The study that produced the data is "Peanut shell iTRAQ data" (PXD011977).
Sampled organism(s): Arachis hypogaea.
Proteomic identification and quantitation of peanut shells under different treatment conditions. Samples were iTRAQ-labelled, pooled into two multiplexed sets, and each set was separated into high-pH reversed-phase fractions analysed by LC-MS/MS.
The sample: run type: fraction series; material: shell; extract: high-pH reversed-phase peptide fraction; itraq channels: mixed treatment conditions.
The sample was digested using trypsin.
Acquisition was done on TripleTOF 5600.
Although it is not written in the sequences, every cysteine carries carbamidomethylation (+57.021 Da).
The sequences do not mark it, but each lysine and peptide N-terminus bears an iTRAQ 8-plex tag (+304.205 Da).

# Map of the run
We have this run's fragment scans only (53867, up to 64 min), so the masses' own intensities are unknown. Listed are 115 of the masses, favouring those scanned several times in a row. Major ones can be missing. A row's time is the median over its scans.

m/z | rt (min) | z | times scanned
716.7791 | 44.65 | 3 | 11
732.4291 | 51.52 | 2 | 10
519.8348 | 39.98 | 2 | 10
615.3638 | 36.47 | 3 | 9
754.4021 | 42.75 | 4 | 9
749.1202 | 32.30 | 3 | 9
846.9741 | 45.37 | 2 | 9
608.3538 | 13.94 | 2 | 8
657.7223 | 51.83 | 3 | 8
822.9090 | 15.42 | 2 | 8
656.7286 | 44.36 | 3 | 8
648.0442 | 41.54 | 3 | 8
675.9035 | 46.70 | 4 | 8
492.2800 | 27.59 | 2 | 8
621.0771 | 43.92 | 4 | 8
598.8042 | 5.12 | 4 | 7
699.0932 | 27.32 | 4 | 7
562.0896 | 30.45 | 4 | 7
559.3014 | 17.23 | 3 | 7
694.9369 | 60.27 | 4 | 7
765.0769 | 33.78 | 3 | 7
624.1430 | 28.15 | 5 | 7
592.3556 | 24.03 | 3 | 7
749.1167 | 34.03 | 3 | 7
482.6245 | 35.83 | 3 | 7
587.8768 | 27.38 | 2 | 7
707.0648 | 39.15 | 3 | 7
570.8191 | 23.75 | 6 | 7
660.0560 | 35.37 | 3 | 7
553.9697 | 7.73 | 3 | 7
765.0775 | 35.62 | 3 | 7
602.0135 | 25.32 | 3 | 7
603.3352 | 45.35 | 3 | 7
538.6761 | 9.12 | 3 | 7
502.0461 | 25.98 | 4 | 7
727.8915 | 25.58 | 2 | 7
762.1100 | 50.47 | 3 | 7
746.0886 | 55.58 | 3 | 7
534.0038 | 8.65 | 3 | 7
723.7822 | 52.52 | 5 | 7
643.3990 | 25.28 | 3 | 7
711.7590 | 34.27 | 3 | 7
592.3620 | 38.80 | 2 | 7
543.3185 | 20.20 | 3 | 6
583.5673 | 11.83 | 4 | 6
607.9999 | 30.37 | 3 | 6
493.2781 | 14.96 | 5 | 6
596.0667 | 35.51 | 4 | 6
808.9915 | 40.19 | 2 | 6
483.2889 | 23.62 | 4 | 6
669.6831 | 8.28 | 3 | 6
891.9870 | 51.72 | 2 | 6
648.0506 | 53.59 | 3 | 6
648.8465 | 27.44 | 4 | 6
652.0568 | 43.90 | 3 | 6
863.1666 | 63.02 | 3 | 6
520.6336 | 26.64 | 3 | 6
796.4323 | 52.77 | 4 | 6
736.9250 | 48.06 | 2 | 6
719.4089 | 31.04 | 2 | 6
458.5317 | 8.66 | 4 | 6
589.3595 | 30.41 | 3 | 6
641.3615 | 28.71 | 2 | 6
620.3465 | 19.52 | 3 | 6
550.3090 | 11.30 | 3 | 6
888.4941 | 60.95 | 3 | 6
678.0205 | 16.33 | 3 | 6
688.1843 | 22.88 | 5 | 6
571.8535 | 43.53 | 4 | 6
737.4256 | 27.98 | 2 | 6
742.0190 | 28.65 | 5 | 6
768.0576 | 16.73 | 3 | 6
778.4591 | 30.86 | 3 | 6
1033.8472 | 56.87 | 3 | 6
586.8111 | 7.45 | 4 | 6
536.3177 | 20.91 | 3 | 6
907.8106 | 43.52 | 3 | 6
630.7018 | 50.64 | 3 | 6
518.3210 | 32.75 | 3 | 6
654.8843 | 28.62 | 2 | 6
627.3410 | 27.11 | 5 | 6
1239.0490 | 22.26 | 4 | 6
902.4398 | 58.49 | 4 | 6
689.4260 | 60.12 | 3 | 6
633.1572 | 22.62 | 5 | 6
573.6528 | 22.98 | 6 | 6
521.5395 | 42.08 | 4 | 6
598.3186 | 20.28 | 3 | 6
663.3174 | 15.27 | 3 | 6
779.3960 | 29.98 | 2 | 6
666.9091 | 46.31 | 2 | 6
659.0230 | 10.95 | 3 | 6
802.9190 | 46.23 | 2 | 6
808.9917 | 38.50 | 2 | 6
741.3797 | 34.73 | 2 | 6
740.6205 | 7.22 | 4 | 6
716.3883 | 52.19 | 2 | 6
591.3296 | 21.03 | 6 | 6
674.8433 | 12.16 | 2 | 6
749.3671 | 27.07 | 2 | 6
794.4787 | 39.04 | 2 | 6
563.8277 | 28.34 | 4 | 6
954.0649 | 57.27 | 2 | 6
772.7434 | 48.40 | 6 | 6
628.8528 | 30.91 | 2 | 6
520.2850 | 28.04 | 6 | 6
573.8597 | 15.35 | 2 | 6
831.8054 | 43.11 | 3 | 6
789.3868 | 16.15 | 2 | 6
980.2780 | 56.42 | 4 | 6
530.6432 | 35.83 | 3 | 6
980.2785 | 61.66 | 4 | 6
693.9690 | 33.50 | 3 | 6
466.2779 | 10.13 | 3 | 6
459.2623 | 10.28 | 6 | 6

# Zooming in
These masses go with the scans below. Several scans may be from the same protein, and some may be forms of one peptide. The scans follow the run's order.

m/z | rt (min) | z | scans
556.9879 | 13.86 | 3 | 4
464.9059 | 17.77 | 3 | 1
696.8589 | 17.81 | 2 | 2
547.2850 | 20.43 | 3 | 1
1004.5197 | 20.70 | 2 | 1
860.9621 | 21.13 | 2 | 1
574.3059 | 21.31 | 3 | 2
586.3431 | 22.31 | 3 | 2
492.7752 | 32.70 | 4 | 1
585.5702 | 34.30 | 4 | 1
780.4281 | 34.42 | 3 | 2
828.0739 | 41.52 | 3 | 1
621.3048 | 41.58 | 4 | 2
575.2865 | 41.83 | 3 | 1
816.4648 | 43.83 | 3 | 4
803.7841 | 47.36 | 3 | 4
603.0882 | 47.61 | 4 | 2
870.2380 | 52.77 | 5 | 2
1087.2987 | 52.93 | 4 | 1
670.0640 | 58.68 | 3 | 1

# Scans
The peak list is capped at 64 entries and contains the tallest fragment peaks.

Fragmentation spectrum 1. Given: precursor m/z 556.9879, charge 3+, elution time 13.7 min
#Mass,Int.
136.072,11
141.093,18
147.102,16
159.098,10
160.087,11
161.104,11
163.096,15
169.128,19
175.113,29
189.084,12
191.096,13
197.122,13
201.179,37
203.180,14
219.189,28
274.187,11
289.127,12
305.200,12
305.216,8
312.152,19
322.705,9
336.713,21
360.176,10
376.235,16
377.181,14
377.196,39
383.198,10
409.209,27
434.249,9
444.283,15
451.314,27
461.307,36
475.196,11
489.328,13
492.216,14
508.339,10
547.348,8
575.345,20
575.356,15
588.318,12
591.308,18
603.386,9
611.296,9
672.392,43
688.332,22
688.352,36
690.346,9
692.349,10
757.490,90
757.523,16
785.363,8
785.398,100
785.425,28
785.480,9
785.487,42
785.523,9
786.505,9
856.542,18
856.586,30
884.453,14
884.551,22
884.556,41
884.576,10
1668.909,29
Fragment annotation:
- y2-17, 289.127
- internal PVD, 312.152
- b3^2+, 336.713
- y3-17, 360.176
- y3, 377.196
- internal PPVD, 409.209
- b1, 461.307
- y4-17, 475.196
- y4, 492.216
- b2, 575.356
- internal PIVPPV, 603.386
- y6, 688.352
- a4, 757.490
- y7, 785.398
- b4, 785.487
- y8, 884.453
- b5, 884.556
Putative peptide: RNPIVPPVDAMR, probability 0.99
From: a variant or close relative of soluble epoxide hydrolase (Ahy_B06g081002, A0A444YJP7)

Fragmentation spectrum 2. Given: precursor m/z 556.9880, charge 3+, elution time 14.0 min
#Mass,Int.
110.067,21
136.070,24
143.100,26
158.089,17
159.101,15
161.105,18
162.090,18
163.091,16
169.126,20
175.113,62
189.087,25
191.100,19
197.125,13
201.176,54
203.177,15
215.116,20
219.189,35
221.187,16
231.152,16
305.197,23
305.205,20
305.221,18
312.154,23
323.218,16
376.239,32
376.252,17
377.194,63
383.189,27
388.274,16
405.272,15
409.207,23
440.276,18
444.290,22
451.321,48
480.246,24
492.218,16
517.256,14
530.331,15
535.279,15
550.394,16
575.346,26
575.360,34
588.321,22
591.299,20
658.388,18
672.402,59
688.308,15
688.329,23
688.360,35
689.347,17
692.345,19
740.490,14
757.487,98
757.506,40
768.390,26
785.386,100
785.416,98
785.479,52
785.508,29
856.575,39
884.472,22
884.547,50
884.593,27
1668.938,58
The same precursor as scan 1 and at about the same time. The peaks in common include scan 1's b2, b4, b5, y3, y4, y7 and y8.
Fragment annotation:
- y1-17, 158.089
- internal PVD, 312.154
- y3, 377.194
- internal PVDA, 383.189
- internal PPVD, 409.207
- y4, 492.218
- b2, 575.360
- y5, 591.299
- b3, 672.402
- y6, 688.329
- a4, 757.487
- y7, 785.386
- b4, 785.479
- y8, 884.472
- b5, 884.547
- precursor, 1668.938
Putative peptide: RNPIVPPVDAMR, probability 0.99
From: a variant or close relative of soluble epoxide hydrolase (Ahy_B06g081002, A0A444YJP7)

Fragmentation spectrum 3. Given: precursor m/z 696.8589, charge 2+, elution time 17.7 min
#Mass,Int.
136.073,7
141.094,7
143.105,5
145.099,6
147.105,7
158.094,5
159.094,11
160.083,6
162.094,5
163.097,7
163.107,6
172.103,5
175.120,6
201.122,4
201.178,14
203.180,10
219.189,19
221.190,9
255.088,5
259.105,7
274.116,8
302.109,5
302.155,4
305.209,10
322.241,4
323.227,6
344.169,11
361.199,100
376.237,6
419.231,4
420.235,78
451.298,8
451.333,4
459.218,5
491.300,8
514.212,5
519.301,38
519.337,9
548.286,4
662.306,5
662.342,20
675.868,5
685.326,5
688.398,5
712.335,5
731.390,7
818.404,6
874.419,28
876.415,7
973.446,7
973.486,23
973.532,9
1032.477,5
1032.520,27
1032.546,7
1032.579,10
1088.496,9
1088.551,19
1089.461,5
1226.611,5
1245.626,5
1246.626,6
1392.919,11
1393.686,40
Fragment annotation:
- y1-17, 158.094
- immonium W, 159.094
- y1, 175.120
- y2-17, 344.169
- y2, 361.199
- b1, 420.235
- b2, 519.301
- b4, 731.390
- b5, 818.404
- y7, 874.419
- y8, 973.486
- b7, 1032.520
Putative peptide: DVPDSVDWR, probability 0.98
From: Vignain (Ahy_B03g068686, A0A445AAP1)

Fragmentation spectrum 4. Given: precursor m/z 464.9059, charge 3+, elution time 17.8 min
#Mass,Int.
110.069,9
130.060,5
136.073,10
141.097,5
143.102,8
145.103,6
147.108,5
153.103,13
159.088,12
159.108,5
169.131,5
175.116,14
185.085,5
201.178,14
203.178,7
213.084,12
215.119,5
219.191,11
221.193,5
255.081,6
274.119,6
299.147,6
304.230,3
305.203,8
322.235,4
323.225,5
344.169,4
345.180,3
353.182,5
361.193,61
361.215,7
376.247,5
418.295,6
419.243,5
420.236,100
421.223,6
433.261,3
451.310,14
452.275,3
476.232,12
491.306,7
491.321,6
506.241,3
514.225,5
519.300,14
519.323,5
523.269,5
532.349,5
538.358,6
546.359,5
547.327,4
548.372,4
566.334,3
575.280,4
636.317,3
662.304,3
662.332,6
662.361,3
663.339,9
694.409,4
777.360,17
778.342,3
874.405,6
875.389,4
Same neutral mass as scan 3, at another charge and at about the same time. The peaks in common include that scan's b1, b2, y1, y2 and y7.
Fragment annotation:
- y1, 175.116
- internal PD, 213.084
- y2-17, 344.169
- y2, 361.193
- b1, 420.236
- y3, 476.232
- a2, 491.306
- b2, 519.300
- y5, 662.332
- y6, 777.360
- y7, 874.405
Putative peptide: DVPDSVDWR, probability 0.99
From: Vignain (Ahy_B03g068686, A0A445AAP1)

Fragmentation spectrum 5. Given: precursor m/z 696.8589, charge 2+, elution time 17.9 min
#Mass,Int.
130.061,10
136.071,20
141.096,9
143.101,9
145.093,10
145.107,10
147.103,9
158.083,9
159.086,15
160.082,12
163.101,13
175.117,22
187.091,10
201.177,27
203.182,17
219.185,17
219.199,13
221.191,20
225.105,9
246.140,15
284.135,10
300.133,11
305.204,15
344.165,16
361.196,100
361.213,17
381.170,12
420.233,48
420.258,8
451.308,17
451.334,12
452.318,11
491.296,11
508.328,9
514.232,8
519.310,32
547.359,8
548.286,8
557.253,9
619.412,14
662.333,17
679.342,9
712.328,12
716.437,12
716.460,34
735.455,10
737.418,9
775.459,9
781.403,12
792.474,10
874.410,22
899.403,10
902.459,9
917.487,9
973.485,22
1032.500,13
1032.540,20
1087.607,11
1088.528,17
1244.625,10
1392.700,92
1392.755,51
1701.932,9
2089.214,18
Same precursor as scan 3 and at about the same time. Recurring here: that scan's b1, b2, b7, y1, y2, y7 and y8.
Fragment annotation:
- y1, 175.117
- y2-17, 344.165
- y2, 361.196
- b1, 420.233
- b2, 519.310
- y5, 662.333
- y7, 874.410
- b6, 917.487
- y8, 973.485
- b7, 1032.500
- precursor, 1392.700
Putative peptide: DVPDSVDWR, probability 0.98
From: Vignain (Ahy_B03g068686, A0A445AAP1)

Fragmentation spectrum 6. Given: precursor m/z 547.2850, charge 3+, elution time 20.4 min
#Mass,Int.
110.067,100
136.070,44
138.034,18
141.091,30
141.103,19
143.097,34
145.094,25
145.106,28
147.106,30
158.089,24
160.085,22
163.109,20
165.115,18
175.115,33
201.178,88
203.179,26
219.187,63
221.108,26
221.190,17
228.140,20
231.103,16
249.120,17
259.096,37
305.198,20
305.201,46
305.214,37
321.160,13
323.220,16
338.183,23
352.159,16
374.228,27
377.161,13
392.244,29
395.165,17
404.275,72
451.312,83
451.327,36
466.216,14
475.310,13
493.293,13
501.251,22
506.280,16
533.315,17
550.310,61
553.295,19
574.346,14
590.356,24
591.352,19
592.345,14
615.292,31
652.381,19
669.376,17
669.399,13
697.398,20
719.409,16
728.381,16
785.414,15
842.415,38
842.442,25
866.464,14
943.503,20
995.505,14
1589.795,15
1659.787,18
Fragment annotation:
- y1-17, 158.089
- intact tag, 305.214
- y2-17, 321.160
- y2, 338.183
- b1, 392.244
- b2, 493.293
- y3, 501.251
- b3, 550.310
- y4, 615.292
- y5, 728.381
- y7, 842.415
Putative peptide: STGFTGGLNYYR, probability 0.99
From: a variant or close relative of soluble epoxide hydrolase (Ahy_B06g081002, A0A444YJP7)

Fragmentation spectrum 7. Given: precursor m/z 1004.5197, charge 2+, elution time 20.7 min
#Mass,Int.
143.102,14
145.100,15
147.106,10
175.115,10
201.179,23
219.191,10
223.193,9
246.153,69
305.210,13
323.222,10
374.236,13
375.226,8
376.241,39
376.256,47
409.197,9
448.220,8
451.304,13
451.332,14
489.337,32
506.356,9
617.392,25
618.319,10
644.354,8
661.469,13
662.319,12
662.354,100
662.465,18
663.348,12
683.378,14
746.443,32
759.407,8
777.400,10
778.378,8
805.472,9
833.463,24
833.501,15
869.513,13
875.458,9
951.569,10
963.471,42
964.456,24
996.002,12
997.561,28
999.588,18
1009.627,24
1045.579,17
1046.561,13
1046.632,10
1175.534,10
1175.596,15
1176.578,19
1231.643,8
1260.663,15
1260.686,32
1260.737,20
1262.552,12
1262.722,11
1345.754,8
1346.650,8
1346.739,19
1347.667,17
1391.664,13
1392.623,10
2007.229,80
Fragment annotation:
- y2, 246.153
- b1, 376.256
- y4, 448.220
- b2, 489.337
- b3, 617.392
- y6-18, 644.354
- y6, 662.354
- b4, 746.443
- b5, 833.463
- y8, 963.471
- precursor-17^2+, 996.002
- y10, 1175.534
- b8, 1231.643
- y11, 1262.552
- b9, 1346.650
Putative peptide: AIQESPDWN[Deamidated]TLSDAR, probability 0.90
From: oligopeptidase A (Ahy_A03g011221, A0A445DQ26)

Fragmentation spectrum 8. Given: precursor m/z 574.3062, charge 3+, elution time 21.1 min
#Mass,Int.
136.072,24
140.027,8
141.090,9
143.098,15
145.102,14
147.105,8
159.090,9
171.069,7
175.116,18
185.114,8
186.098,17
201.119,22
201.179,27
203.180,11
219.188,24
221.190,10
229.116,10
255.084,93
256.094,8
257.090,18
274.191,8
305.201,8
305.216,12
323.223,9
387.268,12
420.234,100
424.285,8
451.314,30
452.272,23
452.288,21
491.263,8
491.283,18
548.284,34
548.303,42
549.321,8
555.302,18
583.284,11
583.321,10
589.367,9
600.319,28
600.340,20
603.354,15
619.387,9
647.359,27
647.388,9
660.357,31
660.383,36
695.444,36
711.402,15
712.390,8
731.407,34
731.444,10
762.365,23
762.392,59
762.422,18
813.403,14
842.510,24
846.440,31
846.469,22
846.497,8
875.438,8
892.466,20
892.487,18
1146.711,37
Fragment annotation:
- y1, 175.116
- y2, 274.191
- y3, 387.268
- b1, 420.234
- b2, 491.283
- b3, 548.303
- y5, 603.354
- b4, 647.359
- y6, 660.357
- y7, 731.407
- b5, 762.392
- y8, 846.440
Putative peptide: DAGVDIDAGSELVR, probability 0.99
From: phosphoribosylformylglycinamidine cyclo-ligase (Ahy_B03g063715, A0A444ZXS9)

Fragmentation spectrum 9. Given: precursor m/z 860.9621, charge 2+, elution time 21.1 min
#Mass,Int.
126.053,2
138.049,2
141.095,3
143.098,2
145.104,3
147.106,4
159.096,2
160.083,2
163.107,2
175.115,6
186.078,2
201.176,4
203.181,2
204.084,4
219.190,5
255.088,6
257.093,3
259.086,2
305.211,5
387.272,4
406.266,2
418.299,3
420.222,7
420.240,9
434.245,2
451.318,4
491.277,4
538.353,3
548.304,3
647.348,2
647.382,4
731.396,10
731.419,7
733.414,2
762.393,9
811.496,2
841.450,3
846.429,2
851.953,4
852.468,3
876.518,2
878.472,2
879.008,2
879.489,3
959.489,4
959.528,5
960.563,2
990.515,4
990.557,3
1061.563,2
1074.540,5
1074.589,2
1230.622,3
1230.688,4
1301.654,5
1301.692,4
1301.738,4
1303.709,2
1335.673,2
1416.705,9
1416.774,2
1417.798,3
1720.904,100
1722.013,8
The same neutral mass as scan 8, at another charge and at about the same time. The peaks in common include that scan's b1, b2, b3, b5, y3, y7 and y8.
Fragment annotation:
- intact tag, 305.211
- y3, 387.272
- b1, 420.240
- b2, 491.277
- b3, 548.304
- y7, 731.396
- b5, 762.393
- y8, 846.429
- precursor-18^2+, 851.953
- y9, 959.528
- b7, 990.515
- y10, 1074.540
- y12, 1230.622
- y13, 1301.654
- precursor, 1720.904
Putative peptide: DAGVDIDAGSELVR, probability 0.99
From: phosphoribosylformylglycinamidine cyclo-ligase (Ahy_B03g063715, A0A444ZXS9)

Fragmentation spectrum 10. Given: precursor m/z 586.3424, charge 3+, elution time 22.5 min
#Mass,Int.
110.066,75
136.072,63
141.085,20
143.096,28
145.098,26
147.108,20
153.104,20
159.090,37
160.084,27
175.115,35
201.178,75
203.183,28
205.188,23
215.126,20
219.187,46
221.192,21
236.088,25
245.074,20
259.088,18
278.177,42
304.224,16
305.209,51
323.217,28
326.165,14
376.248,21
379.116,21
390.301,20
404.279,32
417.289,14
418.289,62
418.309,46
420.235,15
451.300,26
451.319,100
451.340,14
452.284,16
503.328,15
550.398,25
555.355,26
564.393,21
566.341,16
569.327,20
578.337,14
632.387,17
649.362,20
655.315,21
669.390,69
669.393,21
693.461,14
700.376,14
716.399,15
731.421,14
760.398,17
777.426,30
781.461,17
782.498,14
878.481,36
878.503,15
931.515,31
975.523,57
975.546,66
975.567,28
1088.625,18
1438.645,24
Fragment annotation:
- b2^2+, 278.177
- a1, 390.301
- b1, 418.289
- b2, 555.355
- y5, 649.362
- b3, 669.393
- y6-17, 760.398
- y6, 777.426
- b4, 782.498
- y7, 878.481
- y8, 975.523
- y9, 1088.625
Putative peptide: IHNLPTQEFVVR, probability 0.99
From: aspartyl aminopeptidase (Ahy_B09g098774, A0A444XS49)

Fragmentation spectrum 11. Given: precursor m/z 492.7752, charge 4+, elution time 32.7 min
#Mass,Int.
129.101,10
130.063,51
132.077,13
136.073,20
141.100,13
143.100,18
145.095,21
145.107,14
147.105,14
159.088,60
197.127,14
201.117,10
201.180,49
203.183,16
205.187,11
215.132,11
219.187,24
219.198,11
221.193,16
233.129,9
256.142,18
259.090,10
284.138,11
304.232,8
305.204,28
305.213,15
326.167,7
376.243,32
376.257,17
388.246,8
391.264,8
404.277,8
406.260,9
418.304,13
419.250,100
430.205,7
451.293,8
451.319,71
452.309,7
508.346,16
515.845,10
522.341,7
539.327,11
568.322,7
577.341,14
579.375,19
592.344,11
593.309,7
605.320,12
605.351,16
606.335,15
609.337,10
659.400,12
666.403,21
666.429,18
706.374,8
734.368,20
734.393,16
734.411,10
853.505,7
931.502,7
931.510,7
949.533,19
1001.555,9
Fragment annotation:
- immonium W, 159.088
- a1, 391.264
- b1, 419.250
- y1, 451.319
- y2, 522.341
- a2, 577.341
- y3, 579.375
- b2, 605.320
- y9-17^2+, 609.337
- y4, 666.403
- a3, 706.374
- b3, 734.368
- y6-18, 931.510
- y6, 949.533
Putative peptide: NWELTAPWSGAK, probability 0.99
From: soluble epoxide hydrolase (Ahy_B06g081002, A0A444YJP7)

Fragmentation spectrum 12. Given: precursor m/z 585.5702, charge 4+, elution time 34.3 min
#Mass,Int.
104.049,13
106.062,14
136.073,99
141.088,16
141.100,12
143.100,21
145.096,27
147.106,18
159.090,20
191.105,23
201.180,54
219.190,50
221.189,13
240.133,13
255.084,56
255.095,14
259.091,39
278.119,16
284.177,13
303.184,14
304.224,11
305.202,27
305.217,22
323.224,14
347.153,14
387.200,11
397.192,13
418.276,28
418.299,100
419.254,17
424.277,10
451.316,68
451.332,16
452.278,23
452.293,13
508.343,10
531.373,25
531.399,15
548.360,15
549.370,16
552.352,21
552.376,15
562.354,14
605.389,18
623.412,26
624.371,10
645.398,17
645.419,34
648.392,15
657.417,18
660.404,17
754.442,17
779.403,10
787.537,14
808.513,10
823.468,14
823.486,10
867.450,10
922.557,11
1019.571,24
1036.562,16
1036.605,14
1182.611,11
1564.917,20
Fragment annotation:
- b1, 418.299
- y1, 451.316
- b2, 531.373
- y2, 552.376
- y3-18, 605.389
- y3, 623.412
- b3, 645.419
- y4, 754.442
- y5-18, 823.468
- b6, 1036.562
- b7-17, 1182.611
Putative peptide: LLNYNNYAEVSMATK, probability 0.99
From: oligopeptidase A (Ahy_A03g011221, A0A445DQ26)

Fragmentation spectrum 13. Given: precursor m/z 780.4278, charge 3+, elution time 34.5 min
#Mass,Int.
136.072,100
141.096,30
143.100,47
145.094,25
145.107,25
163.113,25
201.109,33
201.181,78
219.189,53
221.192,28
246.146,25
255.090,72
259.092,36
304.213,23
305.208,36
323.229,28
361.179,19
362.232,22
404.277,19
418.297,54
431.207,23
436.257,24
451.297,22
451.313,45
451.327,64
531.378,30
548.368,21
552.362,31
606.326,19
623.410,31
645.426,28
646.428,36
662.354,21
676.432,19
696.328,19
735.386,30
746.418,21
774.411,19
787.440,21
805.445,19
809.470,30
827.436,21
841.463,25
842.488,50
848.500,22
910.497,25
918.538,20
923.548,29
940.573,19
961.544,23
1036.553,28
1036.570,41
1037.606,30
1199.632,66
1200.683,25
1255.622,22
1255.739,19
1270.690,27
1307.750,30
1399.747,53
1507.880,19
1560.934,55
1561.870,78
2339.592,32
Same neutral mass as scan 12, at another charge and at about the same time. Recurring here: that scan's b1, b2, b3, b6, y1, y2 and y3.
Fragment annotation:
- b1, 418.297
- y1, 451.313
- b2, 531.378
- y2, 552.362
- y3, 623.410
- b3, 645.426
- precursor-18^3+, 774.411
- y5, 841.463
- b6, 1036.570
- b7, 1199.632
- b8, 1270.690
- y10-18, 1399.747
Putative peptide: LLNYNNYAEVSMATK, probability 0.99
From: oligopeptidase A (Ahy_A03g011221, A0A445DQ26)

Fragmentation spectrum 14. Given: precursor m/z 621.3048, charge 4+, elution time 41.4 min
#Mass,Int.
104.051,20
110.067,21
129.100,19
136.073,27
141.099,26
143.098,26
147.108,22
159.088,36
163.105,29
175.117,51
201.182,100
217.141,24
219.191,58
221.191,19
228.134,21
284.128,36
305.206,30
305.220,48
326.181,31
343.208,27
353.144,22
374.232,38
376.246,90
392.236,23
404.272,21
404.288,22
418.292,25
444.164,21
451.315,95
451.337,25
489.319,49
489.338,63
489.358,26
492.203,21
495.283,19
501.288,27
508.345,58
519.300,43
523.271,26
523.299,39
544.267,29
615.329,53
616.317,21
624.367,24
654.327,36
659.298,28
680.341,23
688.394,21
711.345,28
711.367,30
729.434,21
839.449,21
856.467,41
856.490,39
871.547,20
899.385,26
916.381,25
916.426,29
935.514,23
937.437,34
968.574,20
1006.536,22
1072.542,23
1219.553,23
Fragment annotation:
- immonium M, 104.051
- y1, 175.117
- a2, 495.283
- y4, 544.267
- b3, 654.327
- y5, 659.298
- b4, 711.345
- y7-17, 899.385
- y7, 916.381
- b6, 937.437
- y10, 1219.553
Putative peptide: SMMGPELAAAFGVQEDTMHR, probability 0.90
From: Cupin type-1 domain-containing protein (Ahy_B03g068481, A0A445AA44)

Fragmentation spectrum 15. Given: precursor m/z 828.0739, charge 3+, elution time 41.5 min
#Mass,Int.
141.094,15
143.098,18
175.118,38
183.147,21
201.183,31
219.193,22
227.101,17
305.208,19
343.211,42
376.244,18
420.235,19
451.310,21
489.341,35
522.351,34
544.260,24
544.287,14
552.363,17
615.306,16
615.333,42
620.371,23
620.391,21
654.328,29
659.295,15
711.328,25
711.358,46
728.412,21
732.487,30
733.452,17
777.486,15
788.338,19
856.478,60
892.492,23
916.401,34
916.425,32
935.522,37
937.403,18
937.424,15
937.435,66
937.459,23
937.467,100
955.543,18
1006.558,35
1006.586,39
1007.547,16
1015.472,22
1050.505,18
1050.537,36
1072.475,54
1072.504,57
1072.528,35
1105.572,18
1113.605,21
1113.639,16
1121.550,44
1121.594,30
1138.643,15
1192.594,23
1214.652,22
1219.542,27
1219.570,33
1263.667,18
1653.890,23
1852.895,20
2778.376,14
Same neutral mass as scan 14, in a different charge state and at about the same time. Shared peaks include that scan's b3, b4, b6, y1, y4, y5, y7 and y10.
Fragment annotation:
- y1, 175.118
- y4, 544.260
- b3, 654.328
- y5, 659.295
- b4, 711.358
- y6, 788.338
- y7, 916.401
- b6, 937.435
- y8, 1015.472
- b7, 1050.537
- y9, 1072.475
- b8, 1121.550
- b9, 1192.594
- y10, 1219.542
Putative peptide: SMMGPELAAAFGVQEDTMHR, probability 0.99
From: Cupin type-1 domain-containing protein (Ahy_B03g068481, A0A445AA44)
Probable second peptide in the scan: AIMISDAMETGTVQINSAPAR/3 at m/z 827.44, with y3 343.211, b3 620.371, b6 935.522, b7 1006.558, y11 1113.605, y12 1214.652

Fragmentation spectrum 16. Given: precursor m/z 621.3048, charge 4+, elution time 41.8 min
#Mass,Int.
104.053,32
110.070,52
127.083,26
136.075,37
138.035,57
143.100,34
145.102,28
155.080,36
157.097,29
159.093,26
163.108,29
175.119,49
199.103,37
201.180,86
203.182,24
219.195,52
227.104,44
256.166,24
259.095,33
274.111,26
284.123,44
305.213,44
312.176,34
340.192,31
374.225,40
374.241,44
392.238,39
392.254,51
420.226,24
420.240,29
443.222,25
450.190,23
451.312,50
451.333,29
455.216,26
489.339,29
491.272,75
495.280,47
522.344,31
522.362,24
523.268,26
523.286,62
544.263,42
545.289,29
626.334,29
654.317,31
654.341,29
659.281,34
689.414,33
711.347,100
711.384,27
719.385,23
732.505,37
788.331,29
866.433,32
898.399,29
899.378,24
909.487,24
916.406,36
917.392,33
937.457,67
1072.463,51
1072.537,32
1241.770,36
The same precursor as scan 14 and at about the same time. Shared peaks include that scan's b3, b4, b6, y1 and y4.
Fragment annotation:
- immonium M, 104.053
- immonium H, 110.070
- y1, 175.119
- internal LAA, 256.166
- internal GPE, 284.123
- intact tag, 305.213
- y2, 312.176
- b1, 392.238
- y3, 443.222
- y7-17^2+, 450.190
- a2, 495.280
- b2, 523.286
- y4, 544.263
- a3, 626.334
- b3, 654.317
- y5, 659.281
- b4, 711.347
- y6, 788.331
- y7-18, 898.399
- y7-17, 899.378
- y7, 916.406
- b6, 937.457
- y9, 1072.463
Putative peptide: SMMGPELAAAFGVQEDTMHR, probability 0.99
From: Cupin type-1 domain-containing protein (Ahy_B03g068481, A0A445AA44)

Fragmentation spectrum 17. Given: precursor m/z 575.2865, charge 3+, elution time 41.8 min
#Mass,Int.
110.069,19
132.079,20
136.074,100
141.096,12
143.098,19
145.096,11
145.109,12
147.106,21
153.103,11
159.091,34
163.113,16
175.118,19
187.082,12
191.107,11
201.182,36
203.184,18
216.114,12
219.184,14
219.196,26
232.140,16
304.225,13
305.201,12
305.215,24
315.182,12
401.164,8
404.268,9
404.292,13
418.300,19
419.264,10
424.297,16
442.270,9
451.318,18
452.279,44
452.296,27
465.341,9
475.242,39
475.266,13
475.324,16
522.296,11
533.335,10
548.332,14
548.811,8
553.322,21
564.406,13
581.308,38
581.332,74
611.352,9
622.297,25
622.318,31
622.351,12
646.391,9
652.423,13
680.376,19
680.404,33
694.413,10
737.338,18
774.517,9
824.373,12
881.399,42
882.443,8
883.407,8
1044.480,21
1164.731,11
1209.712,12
Fragment annotation:
- immonium Y, 136.074
- immonium W, 159.091
- y1, 175.118
- y2, 232.140
- intact tag, 305.215
- b1, 452.279
- y4, 475.242
- a2, 553.322
- b2, 581.332
- y5, 622.318
- b3, 680.404
- y6, 737.338
- y7, 824.373
- y8, 881.399
Putative peptide: FEVYGSDFGWGR, probability 0.99
From: Uncharacterized protein (Ahy_A04g017514, A0A445DB84)

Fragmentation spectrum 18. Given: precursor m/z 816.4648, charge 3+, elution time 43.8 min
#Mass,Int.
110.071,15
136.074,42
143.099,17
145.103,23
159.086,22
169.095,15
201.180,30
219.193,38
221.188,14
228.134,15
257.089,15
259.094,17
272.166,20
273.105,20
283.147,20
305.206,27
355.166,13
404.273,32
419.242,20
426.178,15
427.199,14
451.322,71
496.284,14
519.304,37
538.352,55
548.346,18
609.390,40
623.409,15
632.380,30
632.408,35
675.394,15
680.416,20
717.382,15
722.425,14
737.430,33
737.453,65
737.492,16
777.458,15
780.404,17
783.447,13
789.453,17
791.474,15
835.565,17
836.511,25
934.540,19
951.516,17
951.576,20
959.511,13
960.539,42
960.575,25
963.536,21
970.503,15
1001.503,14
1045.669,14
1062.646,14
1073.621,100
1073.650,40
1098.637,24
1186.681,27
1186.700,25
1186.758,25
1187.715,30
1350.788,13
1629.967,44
Fragment annotation:
- immonium Y, 136.074
- internal VGA, 228.134
- b1, 404.273
- y1, 451.322
- b2, 519.304
- y2, 538.352
- y3, 609.390
- b3, 632.380
- y4, 680.416
- y5, 737.453
- y6, 836.511
- b7, 960.539
- b8, 1073.621
- b9, 1186.700
Putative peptide: VDLPSSGIIYFDVGAASK, probability 0.99
From: DUF538 family protein (Ahy_A02g009149, A0A445EFX4)

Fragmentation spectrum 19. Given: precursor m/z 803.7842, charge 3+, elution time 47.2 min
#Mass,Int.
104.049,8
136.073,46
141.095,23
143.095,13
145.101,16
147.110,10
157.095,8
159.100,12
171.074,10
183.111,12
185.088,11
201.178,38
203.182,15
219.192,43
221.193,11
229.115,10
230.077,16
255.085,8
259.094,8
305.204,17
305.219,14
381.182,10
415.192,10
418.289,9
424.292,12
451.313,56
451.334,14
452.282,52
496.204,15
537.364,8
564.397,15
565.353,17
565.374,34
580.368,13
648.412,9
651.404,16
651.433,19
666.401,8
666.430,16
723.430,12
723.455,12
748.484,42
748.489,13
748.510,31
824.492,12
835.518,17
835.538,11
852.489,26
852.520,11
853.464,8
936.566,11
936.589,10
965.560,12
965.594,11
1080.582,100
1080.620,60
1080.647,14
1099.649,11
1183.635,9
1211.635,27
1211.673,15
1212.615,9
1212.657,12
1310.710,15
Fragment annotation:
- immonium Y, 136.073
- a1, 424.292
- y1, 451.313
- b1, 452.282
- a2, 537.364
- y2, 564.397
- b2, 565.374
- b3-18, 648.412
- y3, 651.433
- b3, 666.401
- b4, 723.430
- y4, 748.489
- y5, 835.518
- b5, 852.489
- y6, 936.566
- b6, 965.560
- b7, 1080.582
- y7, 1099.649
- a8, 1183.635
- b8, 1211.635
- b9, 1310.710
Putative peptide: FITGELDMVYTSPSIK, probability 0.99
From: soluble epoxide hydrolase (Ahy_B06g081002, A0A444YJP7)

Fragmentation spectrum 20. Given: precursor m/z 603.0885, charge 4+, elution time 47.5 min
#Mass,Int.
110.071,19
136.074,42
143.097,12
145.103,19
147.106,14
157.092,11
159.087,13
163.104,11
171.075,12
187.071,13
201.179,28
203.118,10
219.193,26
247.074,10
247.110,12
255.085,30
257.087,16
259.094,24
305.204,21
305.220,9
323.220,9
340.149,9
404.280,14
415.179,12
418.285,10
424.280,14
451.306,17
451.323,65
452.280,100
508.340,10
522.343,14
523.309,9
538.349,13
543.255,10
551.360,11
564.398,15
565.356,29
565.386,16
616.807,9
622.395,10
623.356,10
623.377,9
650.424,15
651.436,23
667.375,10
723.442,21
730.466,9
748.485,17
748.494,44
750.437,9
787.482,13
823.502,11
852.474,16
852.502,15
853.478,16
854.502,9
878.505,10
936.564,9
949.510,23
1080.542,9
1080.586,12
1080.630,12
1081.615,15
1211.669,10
The same neutral mass as scan 19, in a different charge state and at about the same time. Recurring here: that scan's b4, b5, b7, y1, y2, y3, y4 and y6.
Fragment annotation:
- immonium Y, 136.074
- internal GELD, 415.179
- a1, 424.280
- y1, 451.323
- b1, 452.280
- y2, 564.398
- b2, 565.356
- y3, 651.436
- b4, 723.442
- y4-18, 730.466
- y4, 748.485
- b5, 852.474
- b5 iso1, 853.478
- y6, 936.564
- b7, 1080.586
- y7-18, 1081.615
Putative peptide: FITGELDMVYTSPSIK, probability 0.99
From: soluble epoxide hydrolase (Ahy_B06g081002, A0A444YJP7)

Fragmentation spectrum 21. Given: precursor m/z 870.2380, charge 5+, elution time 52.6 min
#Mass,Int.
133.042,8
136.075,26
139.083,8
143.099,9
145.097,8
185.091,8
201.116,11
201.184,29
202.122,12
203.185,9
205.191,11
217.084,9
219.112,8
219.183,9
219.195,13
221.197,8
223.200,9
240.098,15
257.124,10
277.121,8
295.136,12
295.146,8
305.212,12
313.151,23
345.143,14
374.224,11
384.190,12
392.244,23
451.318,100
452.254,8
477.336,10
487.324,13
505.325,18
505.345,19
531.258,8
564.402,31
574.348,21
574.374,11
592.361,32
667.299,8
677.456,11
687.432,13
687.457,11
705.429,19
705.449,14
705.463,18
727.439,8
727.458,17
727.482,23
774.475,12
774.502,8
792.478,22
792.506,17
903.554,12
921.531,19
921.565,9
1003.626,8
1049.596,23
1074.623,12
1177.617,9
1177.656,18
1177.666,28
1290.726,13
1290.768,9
Fragment annotation:
- immonium C(cam), 133.042
- immonium Y, 136.075
- internal PS, 185.091
- internal SE, 217.084
- internal AF, 219.112
- internal QQ, 257.124
- internal FE, 277.121
- intact tag, 305.212
- internal PSQ, 313.151
- internal SEQ, 345.143
- internal PSQA, 384.190
- b1, 392.244
- y1, 451.318
- a2, 477.336
- b2-18, 487.324
- b2, 505.325
- internal PSQAF, 531.258
- y2, 564.402
- b3-18, 574.348
- b3, 592.361
- b4-18, 687.432
- b4, 705.449
- y3, 727.458
- b5-18, 774.475
- b5, 792.478
- b6, 921.531
- b7, 1049.596
- y6, 1074.623
- b8, 1177.656
- b9, 1290.726
Putative peptide: SISLSEQQLVDCAGAFNNYGCN[Deamidated]GGLPSQAFEYIK, probability 0.40; SISLSEQQLVDCAGAFNNYGCNGGLPSQAFEYIK selected as M+1, probability 0.30; SISLSEQQLVDCAGAFN[Deamidated]NYGCNGGLPSQAFEYIK, probability 0.10; SISLSEQQLVDCAGAFNN[Deamidated]YGCNGGLPSQAFEYIK, probability 0.05
Either deamidation, or the instrument picked a heavier isotope.
From: Thiol protease aleurain-like (Ahy_A03g013804, A0A445DW87)

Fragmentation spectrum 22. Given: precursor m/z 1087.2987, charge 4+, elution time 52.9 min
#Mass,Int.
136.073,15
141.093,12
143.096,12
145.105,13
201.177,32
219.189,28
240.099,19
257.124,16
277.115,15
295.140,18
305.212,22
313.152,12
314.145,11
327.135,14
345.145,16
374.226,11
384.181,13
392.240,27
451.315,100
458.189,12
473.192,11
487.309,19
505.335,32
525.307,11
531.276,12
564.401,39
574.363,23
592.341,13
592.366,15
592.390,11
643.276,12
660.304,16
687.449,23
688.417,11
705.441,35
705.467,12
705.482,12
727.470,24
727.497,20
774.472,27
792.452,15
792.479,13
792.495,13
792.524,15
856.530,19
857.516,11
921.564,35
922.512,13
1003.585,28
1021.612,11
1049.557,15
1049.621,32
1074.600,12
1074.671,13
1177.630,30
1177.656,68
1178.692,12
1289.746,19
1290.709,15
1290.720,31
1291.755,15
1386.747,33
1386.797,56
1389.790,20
Fragment annotation:
- internal PSQ-18, 295.140
- intact tag, 305.212
- internal PSQ, 313.152
- b1, 392.240
- y1, 451.315
- b2-18, 487.309
- b2, 505.335
- y2, 564.401
- b3, 592.366
- b4, 705.441
- y3, 727.470
- b5-18, 774.472
- b5, 792.479
- y5, 1003.585
- y6, 1074.600
- b8, 1177.630
- b9, 1290.720
- y9, 1386.747
- b10, 1389.790
Putative peptide: SISLSEQQLVDCAGAFNNYGCNGGLPSQAFEYIK, probability 0.90
From: Thiol protease aleurain-like (Ahy_A03g013804, A0A445DW87)

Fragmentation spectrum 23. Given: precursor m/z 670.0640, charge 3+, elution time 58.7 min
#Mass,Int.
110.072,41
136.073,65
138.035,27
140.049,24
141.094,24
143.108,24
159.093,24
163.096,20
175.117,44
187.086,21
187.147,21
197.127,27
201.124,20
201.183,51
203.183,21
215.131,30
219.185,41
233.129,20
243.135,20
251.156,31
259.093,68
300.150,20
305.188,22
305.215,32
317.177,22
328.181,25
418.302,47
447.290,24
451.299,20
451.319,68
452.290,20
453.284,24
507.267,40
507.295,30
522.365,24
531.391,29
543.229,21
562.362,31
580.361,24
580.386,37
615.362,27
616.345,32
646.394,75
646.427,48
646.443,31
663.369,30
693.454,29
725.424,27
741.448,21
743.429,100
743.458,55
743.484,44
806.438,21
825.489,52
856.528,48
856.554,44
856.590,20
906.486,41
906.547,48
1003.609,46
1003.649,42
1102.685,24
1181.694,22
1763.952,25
Fragment annotation:
- immonium Y, 136.073
- y1, 175.117
- intact tag, 305.215
- b1, 418.302
- b2, 531.391
- y6, 646.394
- y7-18, 725.424
- y7, 743.429
- b4, 743.458
- b5, 856.554
- b6, 1003.609
- b7, 1102.685
Putative peptide: LLDPLFVYPSTILGR, probability 0.98
From: Magnesium transporter (Ahy_A09g046718, A0A445BQQ0)

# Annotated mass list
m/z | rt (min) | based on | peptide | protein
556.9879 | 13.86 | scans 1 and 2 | RNPIVPPVDAMR | a variant or close relative of soluble epoxide hydrolase (A0A444YJP7)
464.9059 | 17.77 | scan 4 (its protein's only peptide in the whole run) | DVPDSVDWR | Vignain (A0A445AAP1) (rests on one peptide)
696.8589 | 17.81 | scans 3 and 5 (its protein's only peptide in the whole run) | DVPDSVDWR | Vignain (A0A445AAP1) (rests on one peptide)
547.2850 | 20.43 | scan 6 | STGFTGGLNYYR | a variant or close relative of soluble epoxide hydrolase (A0A444YJP7)
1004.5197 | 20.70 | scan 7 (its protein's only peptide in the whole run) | AIQESPDWN[Deamidated]TLSDAR | oligopeptidase A (A0A445DQ26) (rests on one peptide)
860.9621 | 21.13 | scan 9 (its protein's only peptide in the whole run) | DAGVDIDAGSELVR | phosphoribosylformylglycinamidine cyclo-ligase (A0A444ZXS9) (rests on one peptide)
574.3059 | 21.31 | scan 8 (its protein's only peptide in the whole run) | DAGVDIDAGSELVR | phosphoribosylformylglycinamidine cyclo-ligase (A0A444ZXS9) (rests on one peptide)
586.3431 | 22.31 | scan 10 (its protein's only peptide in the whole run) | IHNLPTQEFVVR | aspartyl aminopeptidase (A0A444XS49) (rests on one peptide)
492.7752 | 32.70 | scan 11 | NWELTAPWSGAK | soluble epoxide hydrolase (A0A444YJP7)
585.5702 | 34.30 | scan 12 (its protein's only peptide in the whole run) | LLNYNNYAEVSMATK | oligopeptidase A (A0A445DQ26) (rests on one peptide)
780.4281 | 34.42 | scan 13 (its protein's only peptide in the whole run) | LLNYNNYAEVSMATK | oligopeptidase A (A0A445DQ26) (rests on one peptide)
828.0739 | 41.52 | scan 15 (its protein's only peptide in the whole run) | SMMGPELAAAFGVQEDTMHR | Cupin type-1 domain-containing protein (A0A445AA44) (rests on one peptide)
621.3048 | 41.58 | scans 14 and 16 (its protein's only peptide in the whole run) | SMMGPELAAAFGVQEDTMHR | Cupin type-1 domain-containing protein (A0A445AA44) (rests on one peptide)
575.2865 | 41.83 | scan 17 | FEVYGSDFGWGR | Uncharacterized protein (A0A445DB84)
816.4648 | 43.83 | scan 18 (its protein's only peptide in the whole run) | VDLPSSGIIYFDVGAASK | DUF538 family protein (A0A445EFX4) (rests on one peptide)
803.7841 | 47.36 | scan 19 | FITGELDMVYTSPSIK | soluble epoxide hydrolase (A0A444YJP7)
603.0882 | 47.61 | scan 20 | FITGELDMVYTSPSIK | soluble epoxide hydrolase (A0A444YJP7)
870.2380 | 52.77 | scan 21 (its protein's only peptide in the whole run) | SISLSEQQLVDCAGAFNNYGCN[Deamidated]GGLPSQAFEYIK (uncertain) | Thiol protease aleurain-like (A0A445DW87) (rests on one peptide)
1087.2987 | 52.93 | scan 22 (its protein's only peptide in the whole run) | SISLSEQQLVDCAGAFNNYGCNGGLPSQAFEYIK | Thiol protease aleurain-like (A0A445DW87) (rests on one peptide)
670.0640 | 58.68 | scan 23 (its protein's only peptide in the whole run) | LLDPLFVYPSTILGR | Magnesium transporter (A0A445BQQ0) (rests on one peptide)

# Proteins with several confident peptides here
- Scans 1, 2, 6, 11, 19 and 20: 4 peptides of soluble epoxide hydrolase (Ahy_B06g081002, A0A444YJP7) or of its close relatives.
- Scans 7, 12 and 13: 2 peptides of oligopeptidase A (Ahy_A03g011221, A0A445DQ26). These scans cover residues 117-131 and 318-332 of its 739 residues.